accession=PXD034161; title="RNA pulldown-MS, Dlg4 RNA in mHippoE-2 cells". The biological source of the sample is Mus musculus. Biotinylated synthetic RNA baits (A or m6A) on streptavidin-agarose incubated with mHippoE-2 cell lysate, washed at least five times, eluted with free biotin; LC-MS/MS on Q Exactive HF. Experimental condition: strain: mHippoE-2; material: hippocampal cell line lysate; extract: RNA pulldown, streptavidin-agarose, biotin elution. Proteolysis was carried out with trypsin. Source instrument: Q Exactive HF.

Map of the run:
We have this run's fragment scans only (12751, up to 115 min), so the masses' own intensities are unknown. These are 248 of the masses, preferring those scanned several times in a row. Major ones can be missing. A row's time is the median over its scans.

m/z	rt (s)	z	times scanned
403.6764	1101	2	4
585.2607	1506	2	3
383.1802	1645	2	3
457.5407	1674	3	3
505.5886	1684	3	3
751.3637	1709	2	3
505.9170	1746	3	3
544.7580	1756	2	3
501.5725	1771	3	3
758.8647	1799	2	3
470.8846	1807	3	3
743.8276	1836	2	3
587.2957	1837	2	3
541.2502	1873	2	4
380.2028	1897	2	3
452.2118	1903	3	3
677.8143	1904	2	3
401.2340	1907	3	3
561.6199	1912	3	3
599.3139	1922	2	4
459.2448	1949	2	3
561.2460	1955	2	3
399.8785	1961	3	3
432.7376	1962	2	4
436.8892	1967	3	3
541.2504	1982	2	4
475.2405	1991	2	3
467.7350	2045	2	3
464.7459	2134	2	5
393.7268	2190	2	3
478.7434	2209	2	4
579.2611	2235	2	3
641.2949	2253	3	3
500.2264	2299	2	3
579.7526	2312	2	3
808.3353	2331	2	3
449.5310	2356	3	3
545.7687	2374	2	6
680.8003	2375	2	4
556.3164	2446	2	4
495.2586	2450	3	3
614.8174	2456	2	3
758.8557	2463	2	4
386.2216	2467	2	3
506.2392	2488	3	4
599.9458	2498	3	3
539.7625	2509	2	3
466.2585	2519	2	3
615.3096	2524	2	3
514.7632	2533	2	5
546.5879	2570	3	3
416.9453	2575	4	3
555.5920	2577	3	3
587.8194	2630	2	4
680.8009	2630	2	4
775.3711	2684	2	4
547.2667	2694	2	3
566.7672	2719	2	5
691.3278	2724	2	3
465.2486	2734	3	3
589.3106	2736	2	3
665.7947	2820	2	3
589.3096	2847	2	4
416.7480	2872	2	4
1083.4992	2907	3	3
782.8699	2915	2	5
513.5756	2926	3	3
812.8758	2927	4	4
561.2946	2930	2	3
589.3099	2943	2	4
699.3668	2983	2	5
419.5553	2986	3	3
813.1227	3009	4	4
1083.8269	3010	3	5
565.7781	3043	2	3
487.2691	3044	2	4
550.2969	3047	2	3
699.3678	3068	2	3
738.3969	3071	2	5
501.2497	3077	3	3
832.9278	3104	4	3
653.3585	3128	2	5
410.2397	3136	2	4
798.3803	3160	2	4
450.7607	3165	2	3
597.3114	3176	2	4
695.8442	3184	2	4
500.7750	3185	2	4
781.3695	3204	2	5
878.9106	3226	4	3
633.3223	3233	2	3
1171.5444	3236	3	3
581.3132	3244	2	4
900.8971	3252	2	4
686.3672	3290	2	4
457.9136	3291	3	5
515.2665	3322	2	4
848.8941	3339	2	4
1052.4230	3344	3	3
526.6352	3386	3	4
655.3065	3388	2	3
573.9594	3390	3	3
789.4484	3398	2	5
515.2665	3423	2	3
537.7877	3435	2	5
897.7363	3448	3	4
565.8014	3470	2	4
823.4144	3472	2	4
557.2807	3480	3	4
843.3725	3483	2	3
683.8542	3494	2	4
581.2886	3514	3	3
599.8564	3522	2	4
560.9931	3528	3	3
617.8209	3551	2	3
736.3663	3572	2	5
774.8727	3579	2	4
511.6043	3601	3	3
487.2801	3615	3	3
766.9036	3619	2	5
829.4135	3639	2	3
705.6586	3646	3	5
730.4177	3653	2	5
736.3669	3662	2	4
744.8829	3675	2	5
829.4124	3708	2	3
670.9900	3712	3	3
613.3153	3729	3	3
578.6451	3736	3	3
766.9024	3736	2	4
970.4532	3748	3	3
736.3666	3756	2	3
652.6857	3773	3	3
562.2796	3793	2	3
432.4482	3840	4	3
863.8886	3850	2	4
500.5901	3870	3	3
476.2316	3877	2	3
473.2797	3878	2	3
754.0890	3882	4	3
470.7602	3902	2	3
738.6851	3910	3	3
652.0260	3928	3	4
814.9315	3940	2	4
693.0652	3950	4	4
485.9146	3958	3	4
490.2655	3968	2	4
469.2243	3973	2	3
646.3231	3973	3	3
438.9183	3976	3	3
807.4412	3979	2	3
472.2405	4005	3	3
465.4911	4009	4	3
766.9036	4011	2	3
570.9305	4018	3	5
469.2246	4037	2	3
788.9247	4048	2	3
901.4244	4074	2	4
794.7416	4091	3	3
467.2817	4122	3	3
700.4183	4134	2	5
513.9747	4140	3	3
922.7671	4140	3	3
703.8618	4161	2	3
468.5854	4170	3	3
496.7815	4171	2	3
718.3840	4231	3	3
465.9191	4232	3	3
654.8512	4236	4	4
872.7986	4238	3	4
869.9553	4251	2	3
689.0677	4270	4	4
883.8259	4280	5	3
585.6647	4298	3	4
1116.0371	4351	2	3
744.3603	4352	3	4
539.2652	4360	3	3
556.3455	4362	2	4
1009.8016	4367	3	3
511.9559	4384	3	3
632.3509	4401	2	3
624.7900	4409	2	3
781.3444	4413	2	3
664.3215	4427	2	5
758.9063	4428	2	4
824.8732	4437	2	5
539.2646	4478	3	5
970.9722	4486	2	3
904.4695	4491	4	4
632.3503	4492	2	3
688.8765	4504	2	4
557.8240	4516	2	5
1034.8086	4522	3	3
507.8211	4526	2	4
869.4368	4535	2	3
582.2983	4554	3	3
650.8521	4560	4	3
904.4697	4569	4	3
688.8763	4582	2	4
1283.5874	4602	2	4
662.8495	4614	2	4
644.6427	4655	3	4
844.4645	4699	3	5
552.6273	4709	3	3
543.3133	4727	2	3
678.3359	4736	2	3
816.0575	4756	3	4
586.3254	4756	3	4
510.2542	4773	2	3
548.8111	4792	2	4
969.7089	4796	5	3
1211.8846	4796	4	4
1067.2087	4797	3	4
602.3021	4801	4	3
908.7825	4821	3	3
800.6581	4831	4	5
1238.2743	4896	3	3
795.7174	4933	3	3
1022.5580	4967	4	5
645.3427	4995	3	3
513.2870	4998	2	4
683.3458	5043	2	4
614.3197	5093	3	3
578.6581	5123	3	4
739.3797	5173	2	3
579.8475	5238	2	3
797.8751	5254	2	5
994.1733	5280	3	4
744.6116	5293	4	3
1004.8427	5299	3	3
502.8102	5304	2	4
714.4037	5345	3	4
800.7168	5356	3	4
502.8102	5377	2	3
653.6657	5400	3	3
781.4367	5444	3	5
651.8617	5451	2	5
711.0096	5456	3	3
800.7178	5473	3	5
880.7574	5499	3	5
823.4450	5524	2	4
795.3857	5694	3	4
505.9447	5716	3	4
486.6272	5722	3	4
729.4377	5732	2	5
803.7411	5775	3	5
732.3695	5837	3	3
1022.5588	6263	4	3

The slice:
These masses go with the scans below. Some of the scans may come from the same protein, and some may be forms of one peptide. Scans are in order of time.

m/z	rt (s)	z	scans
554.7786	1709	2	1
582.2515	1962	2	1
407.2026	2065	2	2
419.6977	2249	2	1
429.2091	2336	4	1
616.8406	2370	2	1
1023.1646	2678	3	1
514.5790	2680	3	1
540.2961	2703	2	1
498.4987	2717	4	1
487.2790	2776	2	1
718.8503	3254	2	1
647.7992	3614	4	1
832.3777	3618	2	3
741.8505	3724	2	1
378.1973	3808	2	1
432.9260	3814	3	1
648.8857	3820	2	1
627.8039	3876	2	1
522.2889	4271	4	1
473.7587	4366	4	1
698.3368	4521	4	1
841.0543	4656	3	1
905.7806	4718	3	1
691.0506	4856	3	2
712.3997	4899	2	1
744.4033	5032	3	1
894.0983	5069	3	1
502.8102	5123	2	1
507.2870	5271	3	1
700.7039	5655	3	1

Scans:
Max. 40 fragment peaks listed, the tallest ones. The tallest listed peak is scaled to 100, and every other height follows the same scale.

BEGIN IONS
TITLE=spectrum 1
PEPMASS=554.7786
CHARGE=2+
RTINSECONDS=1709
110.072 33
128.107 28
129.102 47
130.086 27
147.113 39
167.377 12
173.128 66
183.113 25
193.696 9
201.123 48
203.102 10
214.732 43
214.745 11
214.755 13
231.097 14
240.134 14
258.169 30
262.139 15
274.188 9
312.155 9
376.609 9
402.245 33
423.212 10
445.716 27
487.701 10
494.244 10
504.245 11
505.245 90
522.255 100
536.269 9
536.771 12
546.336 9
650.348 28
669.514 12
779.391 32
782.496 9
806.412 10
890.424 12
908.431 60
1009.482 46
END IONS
Proposed peptides:
  VTEEKPYDK (99%)
Protein: Pseudouridylate synthase TRUB1 (Trub1, Q8C0D0)
Fragment matches:
- y1 +K, 147.113
- y2 +D, 262.139
- y4 +PY, 522.255
- y5 +K, 650.348
- y6 +E, 779.391
- y7 +E, 908.431
- y8 +T, 1009.482
- y8^2, 505.245
- b2 +VT, 201.123
- y1-H2O, 129.102
- y1-NH3, 130.086
- y4-H2O, 504.245
- y7-H2O, 890.424
- y7-H2O^2, 445.716
- b2-H2O, 183.113
- b3-H2O, 312.155
- a2, 173.128
- internal TE-CO, 203.102
- internal TE, 231.097

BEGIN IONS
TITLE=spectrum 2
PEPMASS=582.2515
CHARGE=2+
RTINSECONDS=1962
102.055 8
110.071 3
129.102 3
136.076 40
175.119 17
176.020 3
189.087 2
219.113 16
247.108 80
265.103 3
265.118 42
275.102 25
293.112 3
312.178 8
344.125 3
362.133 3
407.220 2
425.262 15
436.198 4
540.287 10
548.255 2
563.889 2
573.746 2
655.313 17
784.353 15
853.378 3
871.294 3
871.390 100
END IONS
Proposed peptides: unidentified

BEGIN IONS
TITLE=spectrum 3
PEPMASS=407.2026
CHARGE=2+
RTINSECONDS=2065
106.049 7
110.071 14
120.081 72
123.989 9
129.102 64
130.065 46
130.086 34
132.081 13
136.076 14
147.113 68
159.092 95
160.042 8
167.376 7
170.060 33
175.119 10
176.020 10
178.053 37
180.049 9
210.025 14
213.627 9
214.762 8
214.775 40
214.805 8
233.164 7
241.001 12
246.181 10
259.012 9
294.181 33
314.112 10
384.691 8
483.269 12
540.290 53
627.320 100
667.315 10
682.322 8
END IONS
Proposed peptides:
  WSGGPGPR (95%)
Protein: Rho guanine nucleotide exchange factor 17 (Arhgef17, Q80U35)
Fragment matches:
- y1 +R, 175.119
- y4^2 +PGP, 213.627
- y5 +G, 483.269
- y6 +G, 540.290
- y7 +S, 627.320
- W immonium, 159.092

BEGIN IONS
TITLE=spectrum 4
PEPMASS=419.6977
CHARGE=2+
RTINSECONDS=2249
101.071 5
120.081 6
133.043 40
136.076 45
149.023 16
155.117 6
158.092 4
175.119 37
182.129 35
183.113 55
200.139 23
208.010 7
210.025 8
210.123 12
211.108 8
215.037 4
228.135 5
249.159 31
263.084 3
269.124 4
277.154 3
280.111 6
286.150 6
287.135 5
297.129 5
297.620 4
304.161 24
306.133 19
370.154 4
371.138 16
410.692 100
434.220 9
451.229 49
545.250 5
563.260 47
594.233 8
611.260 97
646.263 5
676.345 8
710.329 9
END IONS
Proposed peptides:
  NLM(+15.99)AM(+15.99)AR (55%)
  other (45%)
Protein: Synaptic vesicle membrane protein VAT-1 homolog (Vat1, Q62465), if the peptide is right
Fragment matches:
- y1 +R, 175.119
- y5, 611.260
- y5^2, 306.133
- b2 +NL, 228.135
- y1-NH3, 158.092
- y5-NH3, 594.233
- y5-NH3^2, 297.620
- b2-H2O, 210.123
- b2-NH3, 211.108
- b6-H2O, 646.263
- a2, 200.139
- precursor-H2O^2, 410.692

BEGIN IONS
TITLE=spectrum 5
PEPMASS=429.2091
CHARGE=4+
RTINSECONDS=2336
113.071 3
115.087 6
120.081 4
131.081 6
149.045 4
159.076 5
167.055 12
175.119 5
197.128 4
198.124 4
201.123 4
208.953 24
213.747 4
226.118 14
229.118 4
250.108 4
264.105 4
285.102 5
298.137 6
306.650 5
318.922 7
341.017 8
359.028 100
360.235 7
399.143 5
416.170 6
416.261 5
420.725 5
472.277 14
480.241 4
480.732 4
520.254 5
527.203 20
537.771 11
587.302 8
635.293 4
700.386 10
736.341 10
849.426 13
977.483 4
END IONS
Proposed peptides:
  M(+15.99)HNQIPQITC(+57.02)DGKR (99%)
Protein: ATP-dependent RNA helicase DDX1 (Ddx1, Q91VR5)
Fragment matches:
- y1 +R, 175.119
- y3 +GK, 360.235
- y5 +C(+57.02)D, 635.293
- y6 +T, 736.341
- y7 +I, 849.426
- y8 +Q, 977.483
- y9^2 +P, 537.771
- b2 +M(+15.99)H, 285.102
- b3 +N, 399.143
- b4 +Q, 527.203
- b4^2, 264.105
- y8-H2O^2, 480.241

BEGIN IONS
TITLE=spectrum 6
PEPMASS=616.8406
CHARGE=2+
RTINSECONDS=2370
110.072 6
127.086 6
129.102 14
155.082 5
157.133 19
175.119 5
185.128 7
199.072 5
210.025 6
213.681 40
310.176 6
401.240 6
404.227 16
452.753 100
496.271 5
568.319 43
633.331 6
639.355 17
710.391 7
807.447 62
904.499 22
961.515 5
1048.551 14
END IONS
Proposed peptides:
  LASGPPAAPAQPR (99%)
Protein: Rho guanine nucleotide exchange factor 17 (Arhgef17, Q80U35)
Fragment matches:
- y1 +R, 175.119
- y5, 568.319
- y6 +A, 639.355
- y7 +A, 710.391
- y8 +P, 807.447
- y8^2, 404.227
- y9 +P, 904.499
- y9^2, 452.753
- y11 +SG, 1048.551
- b2 +LA, 185.128
- b11, 961.515
- a2, 157.133
- internal GP-CO, 127.086
- internal GP, 155.082

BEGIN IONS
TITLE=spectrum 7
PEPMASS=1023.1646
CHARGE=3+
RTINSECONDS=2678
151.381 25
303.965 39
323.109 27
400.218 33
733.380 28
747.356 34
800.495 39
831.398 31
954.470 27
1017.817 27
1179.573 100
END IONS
Proposed peptides:
  (-17.03)-QAQPSSKPASDVVQPAPVHTQGQVNDENR (60%)
  other (40%)
Protein: Protein LSM14 homolog B (Lsm14b, Q8CGC4), if the peptide is right
Fragment matches:
- y13^2, 747.356
- y15^2 +PA, 831.398
- b12, 1179.573
- b19^2, 954.470
- internal PSSK, 400.218

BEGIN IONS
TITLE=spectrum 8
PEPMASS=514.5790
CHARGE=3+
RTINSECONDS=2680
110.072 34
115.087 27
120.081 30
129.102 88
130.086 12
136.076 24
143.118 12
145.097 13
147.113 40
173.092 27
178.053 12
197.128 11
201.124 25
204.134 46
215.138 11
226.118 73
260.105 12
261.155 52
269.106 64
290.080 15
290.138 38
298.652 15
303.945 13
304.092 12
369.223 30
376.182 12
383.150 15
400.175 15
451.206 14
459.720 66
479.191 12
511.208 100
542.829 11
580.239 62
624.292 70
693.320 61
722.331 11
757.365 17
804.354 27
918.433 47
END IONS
Proposed peptides:
  MHNQIPQITC(+57.02)DGK (99%)
Protein: ATP-dependent RNA helicase DDX1 (Ddx1, Q91VR5)
Fragment matches:
- y1 +K, 147.113
- y2 +G, 204.134
- y4 +C(+57.02)D, 479.191
- y5 +T, 580.239
- y6 +I, 693.320
- y8 +PQ, 918.433
- y8^2, 459.720
- b2 +MH, 269.106
- b3 +N, 383.150
- b4 +Q, 511.208
- b5 +I, 624.292
- y1-H2O, 129.102
- y1-NH3, 130.086
- y7-NH3, 804.354
- y8-NH3^2, 451.206
- internal IT-H2O, 197.128
- internal IT, 215.138
- internal PQ, 226.118
- H immonium, 110.072

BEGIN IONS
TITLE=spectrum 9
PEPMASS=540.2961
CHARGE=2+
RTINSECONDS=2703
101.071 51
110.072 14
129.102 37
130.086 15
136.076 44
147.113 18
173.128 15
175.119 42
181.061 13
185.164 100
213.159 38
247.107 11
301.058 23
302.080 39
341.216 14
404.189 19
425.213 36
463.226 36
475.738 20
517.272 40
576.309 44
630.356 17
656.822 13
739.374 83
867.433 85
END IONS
Proposed peptides:
  VIQYLSSNR (99%)
Protein: Nuclear valosin-containing protein-like (Nvl, Q9DBY8)
Fragment matches:
- y1 +R, 175.119
- y4 +SSN, 463.226
- y5 +L, 576.309
- y6 +Y, 739.374
- y7 +Q, 867.433
- b2 +VI, 213.159
- b3 +Q, 341.216
- y7-H2O^2, 425.213
- a2, 185.164
- Q immonium, 101.071
- Y immonium, 136.076

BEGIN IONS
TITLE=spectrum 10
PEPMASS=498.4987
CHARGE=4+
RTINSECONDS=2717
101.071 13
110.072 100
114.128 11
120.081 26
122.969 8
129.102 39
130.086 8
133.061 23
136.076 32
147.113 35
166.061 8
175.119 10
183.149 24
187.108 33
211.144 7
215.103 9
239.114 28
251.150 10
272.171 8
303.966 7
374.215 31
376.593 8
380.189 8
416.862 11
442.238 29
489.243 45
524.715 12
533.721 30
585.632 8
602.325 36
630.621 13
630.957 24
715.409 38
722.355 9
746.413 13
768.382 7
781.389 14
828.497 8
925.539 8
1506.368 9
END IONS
Proposed peptides:
  HTPEDHPDHPLLLDAQR (99%)
Protein: Rho guanine nucleotide exchange factor 17 (Arhgef17, Q80U35)
Fragment matches:
- y1 +R, 175.119
- y3 +AQ, 374.215
- y4 +D, 489.243
- y5 +L, 602.325
- y6 +L, 715.409
- y7 +L, 828.497
- y8 +P, 925.539
- b2 +HT, 239.114
- b9^2, 533.721
- b9-H2O^2, 524.715
- internal PL-CO, 183.149
- internal PL, 211.144
- Q immonium, 101.071
- H immonium, 110.072

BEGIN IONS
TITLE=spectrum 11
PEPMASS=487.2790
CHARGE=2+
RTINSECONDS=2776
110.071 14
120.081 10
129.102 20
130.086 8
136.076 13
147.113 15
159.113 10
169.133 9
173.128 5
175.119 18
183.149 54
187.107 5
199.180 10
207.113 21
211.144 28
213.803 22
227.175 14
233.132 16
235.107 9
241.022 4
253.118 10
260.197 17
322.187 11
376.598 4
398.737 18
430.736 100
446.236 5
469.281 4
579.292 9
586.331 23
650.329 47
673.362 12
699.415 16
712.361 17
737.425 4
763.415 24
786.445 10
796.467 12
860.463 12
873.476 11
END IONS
Proposed peptides:
  IPIAM(+15.99)SGIR (99%)
Protein: Stalled ribosome sensor GCN1 (Gcn1, E9PVA8)
Fragment matches:
- y1 +R, 175.119
- y5, 579.292
- y6 +A, 650.329
- y7 +I, 763.415
- y8 +P, 860.463
- y8^2, 430.736
- b2 +IP, 211.144
- y6-CH4SO, 586.331
- y7-CH4SO, 699.415
- y8-CH4SO, 796.467
- y8-CH4SO^2, 398.737
- a2, 183.149

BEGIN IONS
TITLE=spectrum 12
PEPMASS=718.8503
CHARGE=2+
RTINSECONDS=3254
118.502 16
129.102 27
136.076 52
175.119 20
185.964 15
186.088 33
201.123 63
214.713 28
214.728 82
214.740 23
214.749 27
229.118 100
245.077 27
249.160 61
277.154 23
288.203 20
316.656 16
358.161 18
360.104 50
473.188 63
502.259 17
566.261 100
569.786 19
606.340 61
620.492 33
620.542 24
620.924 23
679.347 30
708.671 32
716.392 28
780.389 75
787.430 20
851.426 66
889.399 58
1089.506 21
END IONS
Proposed peptides:
  LDEDLATLGQM(+15.99)SK (99%)
Protein: Rho guanine nucleotide exchange factor 17 (Arhgef17, Q80U35)
Fragment matches:
- y5, 566.261
- y6 +L, 679.347
- y7 +T, 780.389
- y8 +A, 851.426
- b2 +LD, 229.118
- b3 +E, 358.161
- b4 +D, 473.188
- y1-H2O, 129.102
- y5-CH4SO, 502.259
- y7-CH4SO, 716.392
- y8-CH4SO, 787.430
- a2, 201.123
- internal DED, 360.104

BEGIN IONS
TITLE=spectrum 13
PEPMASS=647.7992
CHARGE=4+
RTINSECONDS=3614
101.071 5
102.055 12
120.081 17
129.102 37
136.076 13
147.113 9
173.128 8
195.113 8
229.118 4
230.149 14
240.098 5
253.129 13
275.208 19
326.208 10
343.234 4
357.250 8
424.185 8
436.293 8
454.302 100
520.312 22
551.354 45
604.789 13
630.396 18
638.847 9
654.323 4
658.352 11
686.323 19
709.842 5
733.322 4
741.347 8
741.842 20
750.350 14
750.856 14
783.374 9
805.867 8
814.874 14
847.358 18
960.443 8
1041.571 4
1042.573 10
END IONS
Proposed peptides:
  TKIDC(+57.02)DNLEQYFM(+15.99)QQGGGPDKK (99%)
Protein: ATP-dependent RNA helicase DDX1 (Ddx1, Q91VR5)
Fragment matches:
- y1 +K, 147.113
- y2 +K, 275.208
- y7, 658.352
- y11^2, 604.789
- y12^2 +Y, 686.323
- y13^2 +Q, 750.350
- y14^2 +E, 814.874
- b2 +TK, 230.149
- b3 +I, 343.234
- b6 +DC(+57.02)D, 733.322
- b7 +N, 847.358
- b7^2, 424.185
- b8 +L, 960.443
- y1-H2O, 129.102
- y12-CH4SO^2, 654.323
- y13-H2O^2, 741.347
- y13-NH3^2, 741.842
- y14-H2O^2, 805.867
- b3-NH3, 326.208
- internal ID, 229.118
- Q immonium, 101.071
- E immonium, 102.055
- F immonium, 120.081
- Y immonium, 136.076
- y13^2 isotope, 750.856

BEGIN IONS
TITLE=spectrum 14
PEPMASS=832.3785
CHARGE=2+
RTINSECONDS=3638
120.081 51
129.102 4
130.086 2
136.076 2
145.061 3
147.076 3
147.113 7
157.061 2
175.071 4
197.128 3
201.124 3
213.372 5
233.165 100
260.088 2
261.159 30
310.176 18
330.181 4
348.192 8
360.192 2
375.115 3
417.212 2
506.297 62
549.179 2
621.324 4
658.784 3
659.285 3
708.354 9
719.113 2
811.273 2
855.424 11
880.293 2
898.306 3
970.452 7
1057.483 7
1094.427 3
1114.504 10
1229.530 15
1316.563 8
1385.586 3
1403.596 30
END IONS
Proposed peptides: no reliable match

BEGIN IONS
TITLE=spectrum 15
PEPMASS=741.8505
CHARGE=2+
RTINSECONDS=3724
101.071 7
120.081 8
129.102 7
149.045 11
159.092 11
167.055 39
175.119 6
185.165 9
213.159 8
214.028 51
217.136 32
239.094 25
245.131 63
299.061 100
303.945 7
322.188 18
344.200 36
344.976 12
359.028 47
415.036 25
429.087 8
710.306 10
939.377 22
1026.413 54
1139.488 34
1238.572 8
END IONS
Proposed peptides:
  MLVISGGDGSEDFR (99%)
Protein: Rho guanine nucleotide exchange factor 17 (Arhgef17, Q80U35)
Fragment matches:
- y1 +R, 175.119
- y2 +F, 322.188
- y6, 710.306
- y9 +GGD, 939.377
- y10 +S, 1026.413
- y11 +I, 1139.488
- y12 +V, 1238.572
- b2 +ML, 245.131
- b3 +V, 344.200
- a2, 217.136
- internal LV-CO, 185.165
- internal LV, 213.159
- F immonium, 120.081

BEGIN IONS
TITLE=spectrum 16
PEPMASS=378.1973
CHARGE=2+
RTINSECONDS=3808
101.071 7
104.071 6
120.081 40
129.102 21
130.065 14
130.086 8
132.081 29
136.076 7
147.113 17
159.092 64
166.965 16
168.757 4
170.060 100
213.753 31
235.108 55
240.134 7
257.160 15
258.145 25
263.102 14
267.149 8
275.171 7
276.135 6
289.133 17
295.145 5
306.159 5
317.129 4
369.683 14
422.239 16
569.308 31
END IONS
Proposed peptides: unknown

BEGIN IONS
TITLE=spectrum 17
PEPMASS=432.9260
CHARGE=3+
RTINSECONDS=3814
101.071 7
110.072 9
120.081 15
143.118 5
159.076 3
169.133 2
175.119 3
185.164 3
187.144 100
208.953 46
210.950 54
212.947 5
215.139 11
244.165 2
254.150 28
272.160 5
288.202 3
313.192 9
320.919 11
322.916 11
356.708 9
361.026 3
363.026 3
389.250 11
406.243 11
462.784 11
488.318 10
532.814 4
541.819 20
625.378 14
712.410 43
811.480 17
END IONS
Proposed peptides:
  TLGTLVSHVTLR (99%)
Protein: Stalled ribosome sensor GCN1 (Gcn1, E9PVA8)
Fragment matches:
- y1 +R, 175.119
- y2 +L, 288.202
- y3 +T, 389.250
- y4 +V, 488.318
- y5 +H, 625.378
- y5^2, 313.192
- y6 +S, 712.410
- y6^2, 356.708
- y7 +V, 811.480
- y7^2, 406.243
- y8^2 +L, 462.784
- y10^2 +GT, 541.819
- b2 +TL, 215.139
- b3 +G, 272.160
- y10-H2O^2, 532.814
- b3-H2O, 254.150
- a2, 187.144
- a3, 244.165
- internal GT, 159.076
- H immonium, 110.072

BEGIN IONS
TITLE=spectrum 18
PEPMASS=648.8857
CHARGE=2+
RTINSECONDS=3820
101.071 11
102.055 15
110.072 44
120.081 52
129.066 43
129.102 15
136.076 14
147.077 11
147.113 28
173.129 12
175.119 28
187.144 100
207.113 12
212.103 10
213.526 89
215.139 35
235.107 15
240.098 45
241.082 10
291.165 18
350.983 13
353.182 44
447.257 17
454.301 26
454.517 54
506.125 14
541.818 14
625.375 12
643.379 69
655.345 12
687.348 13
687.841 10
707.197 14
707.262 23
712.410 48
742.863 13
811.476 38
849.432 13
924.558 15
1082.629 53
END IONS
The same neutral mass as scan 17, at another charge and at about the same time. Shared peaks include scan 17's b2, y1, y5, y6, y7 and y10^2.
Proposed peptides:
  TLGTLVSHVTLR (99%)
Protein: Stalled ribosome sensor GCN1 (Gcn1, E9PVA8)
Fragment matches:
- y1 +R, 175.119
- y5, 625.375
- y6 +S, 712.410
- y7 +V, 811.476
- y8 +L, 924.558
- y10 +GT, 1082.629
- y10^2, 541.818
- b2 +TL, 215.139
- a2, 187.144
- H immonium, 110.072

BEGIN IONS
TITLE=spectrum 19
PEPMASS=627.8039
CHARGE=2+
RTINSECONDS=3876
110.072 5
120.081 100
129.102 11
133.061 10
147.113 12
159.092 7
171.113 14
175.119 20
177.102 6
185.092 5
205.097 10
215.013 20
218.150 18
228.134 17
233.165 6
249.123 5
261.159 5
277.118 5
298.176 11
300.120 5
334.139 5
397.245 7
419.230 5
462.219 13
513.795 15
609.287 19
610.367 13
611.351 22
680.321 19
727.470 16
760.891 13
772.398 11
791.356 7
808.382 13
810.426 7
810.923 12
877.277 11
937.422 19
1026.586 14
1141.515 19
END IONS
Proposed peptides:
  LGFEQAFDEAK (99%)
Protein: Rho guanine nucleotide exchange factor 17 (Arhgef17, Q80U35)
Fragment matches:
- y1 +K, 147.113
- y2 +A, 218.150
- y4 +DE, 462.219
- y5 +F, 609.287
- y6 +A, 680.321
- y7 +Q, 808.382
- y8 +E, 937.422
- y10 +GF, 1141.515
- b2 +LG, 171.113
- y1-H2O, 129.102
- y7-NH3, 791.356
- internal GF-CO, 177.102
- internal GF, 205.097
- internal FE-CO, 249.123
- internal FE, 277.118
- internal GFE, 334.139
- F immonium, 120.081

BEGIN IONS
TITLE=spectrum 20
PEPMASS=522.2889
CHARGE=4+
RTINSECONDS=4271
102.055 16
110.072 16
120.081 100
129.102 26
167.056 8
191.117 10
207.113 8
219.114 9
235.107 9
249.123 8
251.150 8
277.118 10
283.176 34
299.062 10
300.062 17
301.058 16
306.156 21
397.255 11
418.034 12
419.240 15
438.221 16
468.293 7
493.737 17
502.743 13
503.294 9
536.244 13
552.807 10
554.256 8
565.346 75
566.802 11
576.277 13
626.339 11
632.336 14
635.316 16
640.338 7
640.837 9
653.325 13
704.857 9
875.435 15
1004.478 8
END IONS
Proposed peptides:
  FSKN(+0.98)GKDLGLAFEIPAHIK (80%)
  other (20%)
Protein: ATP-dependent RNA helicase DDX1 (Ddx1, Q91VR5), if the peptide is right
Fragment matches:
- y3 +HIK, 397.255
- y4 +A, 468.293
- y5 +P, 565.346
- y5^2, 283.176
- b2 +FS, 235.107
- b11^2, 566.802
- b12^2 +F, 640.338
- b13^2 +E, 704.857
- y1-H2O, 129.102
- a2, 207.113
- internal AF-CO, 191.117
- internal AF, 219.114
- internal FE-CO, 249.123
- internal HI, 251.150
- internal FE, 277.118
- internal PAH, 306.156
- internal IPAH, 419.240
- E immonium, 102.055
- H immonium, 110.072
- F immonium, 120.081
- b12^2 isotope, 640.837

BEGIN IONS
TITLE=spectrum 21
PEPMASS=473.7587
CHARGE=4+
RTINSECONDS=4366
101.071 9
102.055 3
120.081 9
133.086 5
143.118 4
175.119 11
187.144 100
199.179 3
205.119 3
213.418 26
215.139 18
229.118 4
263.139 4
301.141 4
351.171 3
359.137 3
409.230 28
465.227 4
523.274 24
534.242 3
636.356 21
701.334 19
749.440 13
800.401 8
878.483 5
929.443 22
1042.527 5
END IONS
Proposed peptides:
  ADLSNSIEVLESFKLAR (90%)
Protein: Integrator complex subunit 10 (Ints10, Q8K2A7)
Fragment matches:
- y1 +R, 175.119
- b7, 701.334
- b9 +EV, 929.443
- b10 +L, 1042.527
- E immonium, 102.055
- F immonium, 120.081

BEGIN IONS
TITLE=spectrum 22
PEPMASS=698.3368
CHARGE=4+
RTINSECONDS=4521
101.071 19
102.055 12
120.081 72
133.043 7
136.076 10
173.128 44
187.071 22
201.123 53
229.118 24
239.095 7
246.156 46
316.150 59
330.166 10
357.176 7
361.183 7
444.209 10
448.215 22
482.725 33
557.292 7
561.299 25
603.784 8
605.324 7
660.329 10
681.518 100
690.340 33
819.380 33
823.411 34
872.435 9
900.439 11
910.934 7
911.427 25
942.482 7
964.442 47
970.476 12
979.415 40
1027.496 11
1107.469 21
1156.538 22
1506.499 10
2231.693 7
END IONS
Proposed peptides:
  IREYFGGFGEVESIELPM(+15.99)DN(+0.98)KTNK (55%)
  IREYFGGFGEVESIELPM(+15.99)DNKTN(+0.98)K (30%)
  other (15%)
Protein: Heterogeneous nuclear ribonucleoprotein D0 (Hnrnpd, Q60668)
Fragment matches under the best match:
- y5, 605.324
- y8 +PM(+15.99)D, 964.442
- y8^2, 482.725
- y10^2 +EL, 603.784
- y11^2 +I, 660.329
- y16^2, 910.934
- b7, 823.411
- b8 +F, 970.476
- b9 +G, 1027.496
- b10 +E, 1156.538
- y8-CH4SO, 900.439
- a8, 942.482
- internal VES, 316.150
- internal ESI, 330.166
- E immonium, 102.055
- F immonium, 120.081
- Y immonium, 136.076

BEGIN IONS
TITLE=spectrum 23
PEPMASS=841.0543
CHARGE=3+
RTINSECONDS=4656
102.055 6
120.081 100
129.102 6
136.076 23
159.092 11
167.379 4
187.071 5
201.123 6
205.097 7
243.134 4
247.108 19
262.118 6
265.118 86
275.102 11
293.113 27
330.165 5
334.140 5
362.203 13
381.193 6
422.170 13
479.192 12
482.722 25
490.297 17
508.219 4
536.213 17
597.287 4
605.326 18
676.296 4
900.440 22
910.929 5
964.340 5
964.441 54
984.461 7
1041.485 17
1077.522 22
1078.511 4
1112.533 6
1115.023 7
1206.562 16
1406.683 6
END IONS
Proposed peptides:
  EYFGGFGEVESIELPM(+15.99)DN(+0.98)KTNK (98%)
Protein: Heterogeneous nuclear ribonucleoprotein D0 (Hnrnpd, Q60668)
Fragment matches:
- y3 +TNK, 362.203
- y4 +K, 490.297
- y5 +N(+0.98), 605.326
- y8 +PM(+15.99)D, 964.441
- y8^2, 482.722
- y9 +L, 1077.522
- y10 +E, 1206.562
- y12 +SI, 1406.683
- y16^2, 910.929
- y17^2 +F, 984.461
- y19^2 +GG, 1041.485
- y20^2 +F, 1115.023
- b2 +EY, 293.113
- y1-H2O, 129.102
- y8-CH4SO, 900.440
- b2-H2O, 275.102
- b3-H2O, 422.170
- b4-H2O, 479.192
- b5-H2O, 536.213
- a1, 102.055
- a2, 265.118
- internal GE, 187.071
- internal SI, 201.123
- internal FG, 205.097
- internal IE, 243.134
- internal FGG, 262.118
- internal ESI, 330.165
- internal FGE, 334.140
- F immonium, 120.081
- Y immonium, 136.076

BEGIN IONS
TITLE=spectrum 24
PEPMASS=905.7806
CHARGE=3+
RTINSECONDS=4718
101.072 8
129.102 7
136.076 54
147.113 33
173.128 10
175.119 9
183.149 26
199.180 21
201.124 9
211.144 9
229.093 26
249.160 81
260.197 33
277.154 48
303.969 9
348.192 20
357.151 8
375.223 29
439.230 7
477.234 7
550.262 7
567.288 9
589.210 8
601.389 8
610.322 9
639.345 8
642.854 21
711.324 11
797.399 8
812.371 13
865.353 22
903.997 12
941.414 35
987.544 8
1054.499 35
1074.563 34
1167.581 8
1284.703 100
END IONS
Proposed peptides: unidentified

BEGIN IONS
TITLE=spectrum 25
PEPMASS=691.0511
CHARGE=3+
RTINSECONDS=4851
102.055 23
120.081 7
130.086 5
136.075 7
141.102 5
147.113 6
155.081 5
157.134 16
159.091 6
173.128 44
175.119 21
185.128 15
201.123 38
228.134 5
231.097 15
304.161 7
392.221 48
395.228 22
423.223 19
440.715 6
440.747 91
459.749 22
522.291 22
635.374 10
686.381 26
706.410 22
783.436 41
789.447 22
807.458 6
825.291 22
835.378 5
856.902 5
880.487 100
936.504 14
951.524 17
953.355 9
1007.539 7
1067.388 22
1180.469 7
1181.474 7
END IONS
Proposed peptides:
  LAPPEVVIATEAPPPSLVDR (90%)
Protein: Protein Abitram (Abitram, Q80ZQ9)
Fragment matches:
- y1 +R, 175.119
- y6, 686.381
- y7 +P, 783.436
- y7^2, 392.221
- y8 +P, 880.487
- y8^2, 440.747
- y9 +A, 951.524
- b2 +LA, 185.128
- b7, 706.410
- a2, 157.134
- internal SL-CO, 173.128
- internal SL, 201.123
- internal TE, 231.097
- internal PPSL, 395.228
- internal PPEV, 423.223
- internal PPEVV, 522.291
- internal PPEVVI, 635.374
- E immonium, 102.055

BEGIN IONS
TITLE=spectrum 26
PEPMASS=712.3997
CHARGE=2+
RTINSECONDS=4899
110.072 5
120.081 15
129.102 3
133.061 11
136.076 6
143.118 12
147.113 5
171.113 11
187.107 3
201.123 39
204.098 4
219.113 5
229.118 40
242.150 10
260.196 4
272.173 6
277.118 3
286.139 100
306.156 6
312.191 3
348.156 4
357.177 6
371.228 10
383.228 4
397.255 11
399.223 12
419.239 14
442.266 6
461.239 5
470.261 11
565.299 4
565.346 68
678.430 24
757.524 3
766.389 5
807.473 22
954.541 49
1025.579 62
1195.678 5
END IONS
Proposed peptides:
  DLGLAFEIPAHIK (99%)
Protein: ATP-dependent RNA helicase DDX1 (Ddx1, Q91VR5)
Fragment matches:
- y1 +K, 147.113
- y2 +I, 260.196
- y3 +H, 397.255
- y5 +PA, 565.346
- y6 +I, 678.430
- y7 +E, 807.473
- y8 +F, 954.541
- y9 +A, 1025.579
- y11 +GL, 1195.678
- b2 +DL, 229.118
- b3 +G, 286.139
- b4 +L, 399.223
- b5 +A, 470.261
- y1-H2O, 129.102
- a2, 201.123
- a4, 371.228
- a5, 442.266
- internal LG-CO, 143.118
- internal LG, 171.113
- internal AF, 219.113
- internal GLA, 242.150
- internal FE, 277.118
- internal PAH, 306.156
- internal AFE, 348.156
- internal IPAH, 419.239
- internal LAFE, 461.239
- H immonium, 110.072
- F immonium, 120.081

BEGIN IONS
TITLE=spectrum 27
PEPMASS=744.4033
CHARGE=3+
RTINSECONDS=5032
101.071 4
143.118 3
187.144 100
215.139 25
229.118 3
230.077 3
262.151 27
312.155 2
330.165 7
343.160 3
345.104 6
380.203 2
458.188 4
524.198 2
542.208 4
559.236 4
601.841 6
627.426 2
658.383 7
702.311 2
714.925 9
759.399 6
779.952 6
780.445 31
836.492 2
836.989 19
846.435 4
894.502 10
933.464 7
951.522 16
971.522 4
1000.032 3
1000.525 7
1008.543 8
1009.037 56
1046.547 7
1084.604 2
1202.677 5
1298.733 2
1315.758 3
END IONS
Proposed peptides: unassigned

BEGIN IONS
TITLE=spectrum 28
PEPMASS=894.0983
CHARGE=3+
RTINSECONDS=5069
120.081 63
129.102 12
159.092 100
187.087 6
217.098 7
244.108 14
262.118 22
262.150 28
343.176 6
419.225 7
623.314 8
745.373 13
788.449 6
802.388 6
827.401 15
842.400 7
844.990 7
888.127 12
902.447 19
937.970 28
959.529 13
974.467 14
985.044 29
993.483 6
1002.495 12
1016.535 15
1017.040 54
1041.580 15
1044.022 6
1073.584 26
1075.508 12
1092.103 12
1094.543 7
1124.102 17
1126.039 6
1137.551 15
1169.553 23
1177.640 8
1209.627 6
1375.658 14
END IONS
Proposed peptides:
  VGWSTM(+15.99)QASLDLGTDKFGFGFGGTGK (90%)
Protein: ATP-dependent RNA helicase DDX1 (Ddx1, Q91VR5)
Fragment matches:
- y5, 419.225
- y7 +GF, 623.314
- y9 +GF, 827.401
- y10 +F, 974.467
- y14, 1375.658
- y16^2 +DL, 802.388
- y18^2 +SL, 902.447
- y19^2 +A, 937.970
- y21^2 +M(+15.99)Q, 1075.508
- y22^2 +T, 1126.039
- y23^2 +S, 1169.553
- b3 +VGW, 343.176
- y20-NH3^2, 993.483
- y23-CH4SO^2, 1137.551
- a2, 129.102
- internal GW, 244.108
- internal GFG, 262.118
- F immonium, 120.081
- W immonium, 159.092

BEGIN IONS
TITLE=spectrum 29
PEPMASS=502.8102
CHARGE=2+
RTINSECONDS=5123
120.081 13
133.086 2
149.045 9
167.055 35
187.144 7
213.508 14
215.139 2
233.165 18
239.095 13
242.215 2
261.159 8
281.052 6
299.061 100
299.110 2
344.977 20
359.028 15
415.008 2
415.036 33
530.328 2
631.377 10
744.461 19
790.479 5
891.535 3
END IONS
Proposed peptides:
  LFIETLLR (90%)
Protein: Kinetochore-associated protein 1 (Kntc1, Q8C3Y4)
Fragment matches:
- y5, 631.377
- y6 +I, 744.461
- y7 +F, 891.535
- b2 +LF, 261.159
- a2, 233.165
- F immonium, 120.081

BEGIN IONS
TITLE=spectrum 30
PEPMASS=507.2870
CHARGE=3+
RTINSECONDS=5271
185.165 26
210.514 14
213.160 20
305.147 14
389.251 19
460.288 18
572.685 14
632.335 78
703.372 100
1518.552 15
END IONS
Proposed peptides:
  VLAFLSSVAGDALTR (90%)
Protein: Stalled ribosome sensor GCN1 (Gcn1, E9PVA8)
Fragment matches:
- y3 +LTR, 389.251
- y4 +A, 460.288
- y6 +GD, 632.335
- y7 +A, 703.372
- b2 +VL, 213.160
- a2, 185.165

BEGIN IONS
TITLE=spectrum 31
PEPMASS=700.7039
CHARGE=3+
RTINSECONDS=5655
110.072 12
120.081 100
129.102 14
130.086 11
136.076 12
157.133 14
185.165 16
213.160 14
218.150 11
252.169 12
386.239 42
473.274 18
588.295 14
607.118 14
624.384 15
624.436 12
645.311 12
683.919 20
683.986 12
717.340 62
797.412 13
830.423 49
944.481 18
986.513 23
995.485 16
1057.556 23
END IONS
Proposed peptides:
  LAGGNDVGIFVAGVLEDSPAAK (90%)
Protein: Tight junction protein 1 (Tjp1, P39447)
Fragment matches:
- y2 +AK, 218.150
- y4 +PA, 386.239
- y5 +S, 473.274
- y6 +D, 588.295
- y7 +E, 717.340
- y8 +L, 830.423
- y10 +GV, 986.513
- y11 +A, 1057.556
- b9, 797.412
- b10 +F, 944.481
- y1-H2O, 129.102
- y1-NH3, 130.086
- a2, 157.133
- internal VL-CO, 185.165
- internal VL, 213.160
- F immonium, 120.081

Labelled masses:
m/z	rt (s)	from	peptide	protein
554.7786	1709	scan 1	VTEEKPYDK	Trub1
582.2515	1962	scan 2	no label	-
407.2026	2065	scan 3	WSGGPGPR	Arhgef17
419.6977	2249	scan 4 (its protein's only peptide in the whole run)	NLM(+15.99)AM(+15.99)AR (uncertain)	Vat1, if the peptide is right (rests on one peptide)
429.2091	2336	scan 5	M(+15.99)HNQIPQITC(+57.02)DGKR	Ddx1
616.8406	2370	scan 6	LASGPPAAPAQPR	Arhgef17
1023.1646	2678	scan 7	(-17.03)-QAQPSSKPASDVVQPAPVHTQGQVNDENR (uncertain)	Lsm14b, if the peptide is right
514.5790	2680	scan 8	MHNQIPQITC(+57.02)DGK	Ddx1
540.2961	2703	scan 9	VIQYLSSNR	Nvl
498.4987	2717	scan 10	HTPEDHPDHPLLLDAQR	Arhgef17
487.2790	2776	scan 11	IPIAM(+15.99)SGIR	Gcn1
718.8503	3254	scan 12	LDEDLATLGQM(+15.99)SK	Arhgef17
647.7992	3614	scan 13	TKIDC(+57.02)DNLEQYFM(+15.99)QQGGGPDKK	Ddx1
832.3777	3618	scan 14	no label	-
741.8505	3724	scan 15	MLVISGGDGSEDFR	Arhgef17
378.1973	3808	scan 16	no label	-
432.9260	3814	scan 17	TLGTLVSHVTLR	Gcn1
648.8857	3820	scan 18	TLGTLVSHVTLR	Gcn1
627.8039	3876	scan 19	LGFEQAFDEAK	Arhgef17
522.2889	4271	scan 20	FSKN(+0.98)GKDLGLAFEIPAHIK (uncertain)	Ddx1, if the peptide is right
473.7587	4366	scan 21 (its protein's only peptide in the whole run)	ADLSNSIEVLESFKLAR	Ints10 (rests on one peptide)
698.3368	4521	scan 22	IREYFGGFGEVESIELPM(+15.99)DN(+0.98)KTNK (site uncertain)	Hnrnpd
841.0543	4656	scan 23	EYFGGFGEVESIELPM(+15.99)DN(+0.98)KTNK	Hnrnpd
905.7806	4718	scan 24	no label	-
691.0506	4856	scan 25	LAPPEVVIATEAPPPSLVDR	Abitram
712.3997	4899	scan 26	DLGLAFEIPAHIK	Ddx1
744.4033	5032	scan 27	no label	-
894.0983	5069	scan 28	VGWSTM(+15.99)QASLDLGTDKFGFGFGGTGK	Ddx1
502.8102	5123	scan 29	LFIETLLR	Kntc1
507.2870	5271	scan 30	VLAFLSSVAGDALTR	Gcn1
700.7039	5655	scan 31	LAGGNDVGIFVAGVLEDSPAAK	Tjp1

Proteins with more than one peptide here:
- Scans 3, 6, 10, 12, 15 and 19: 6 peptides of Rho guanine nucleotide exchange factor 17 (Arhgef17, Q80U35). These scans cover residues 22-29, 61-73, 1219-1235, 1373-1385, 1453-1463 and 2018-2031 of its 2057 residues.
- Scans 5, 8, 13, 26 and 28: 5 peptides of ATP-dependent RNA helicase DDX1 (Ddx1, Q91VR5). These scans cover residues 147-172, 211-223, 387-400 and 515-536 of its 740 residues. Scan 20 may belong here too.
- Scans 11, 17, 18 and 30: 3 peptides of Stalled ribosome sensor GCN1 (Gcn1, E9PVA8). These scans cover residues 915-926, 2093-2107 and 2522-2530 of its 2671 residues.
- Scans 22 and 23: 2 peptides of Heterogeneous nuclear ribonucleoprotein D0 (Hnrnpd, Q60668). These scans cover residues 198-221 of its 355 residues.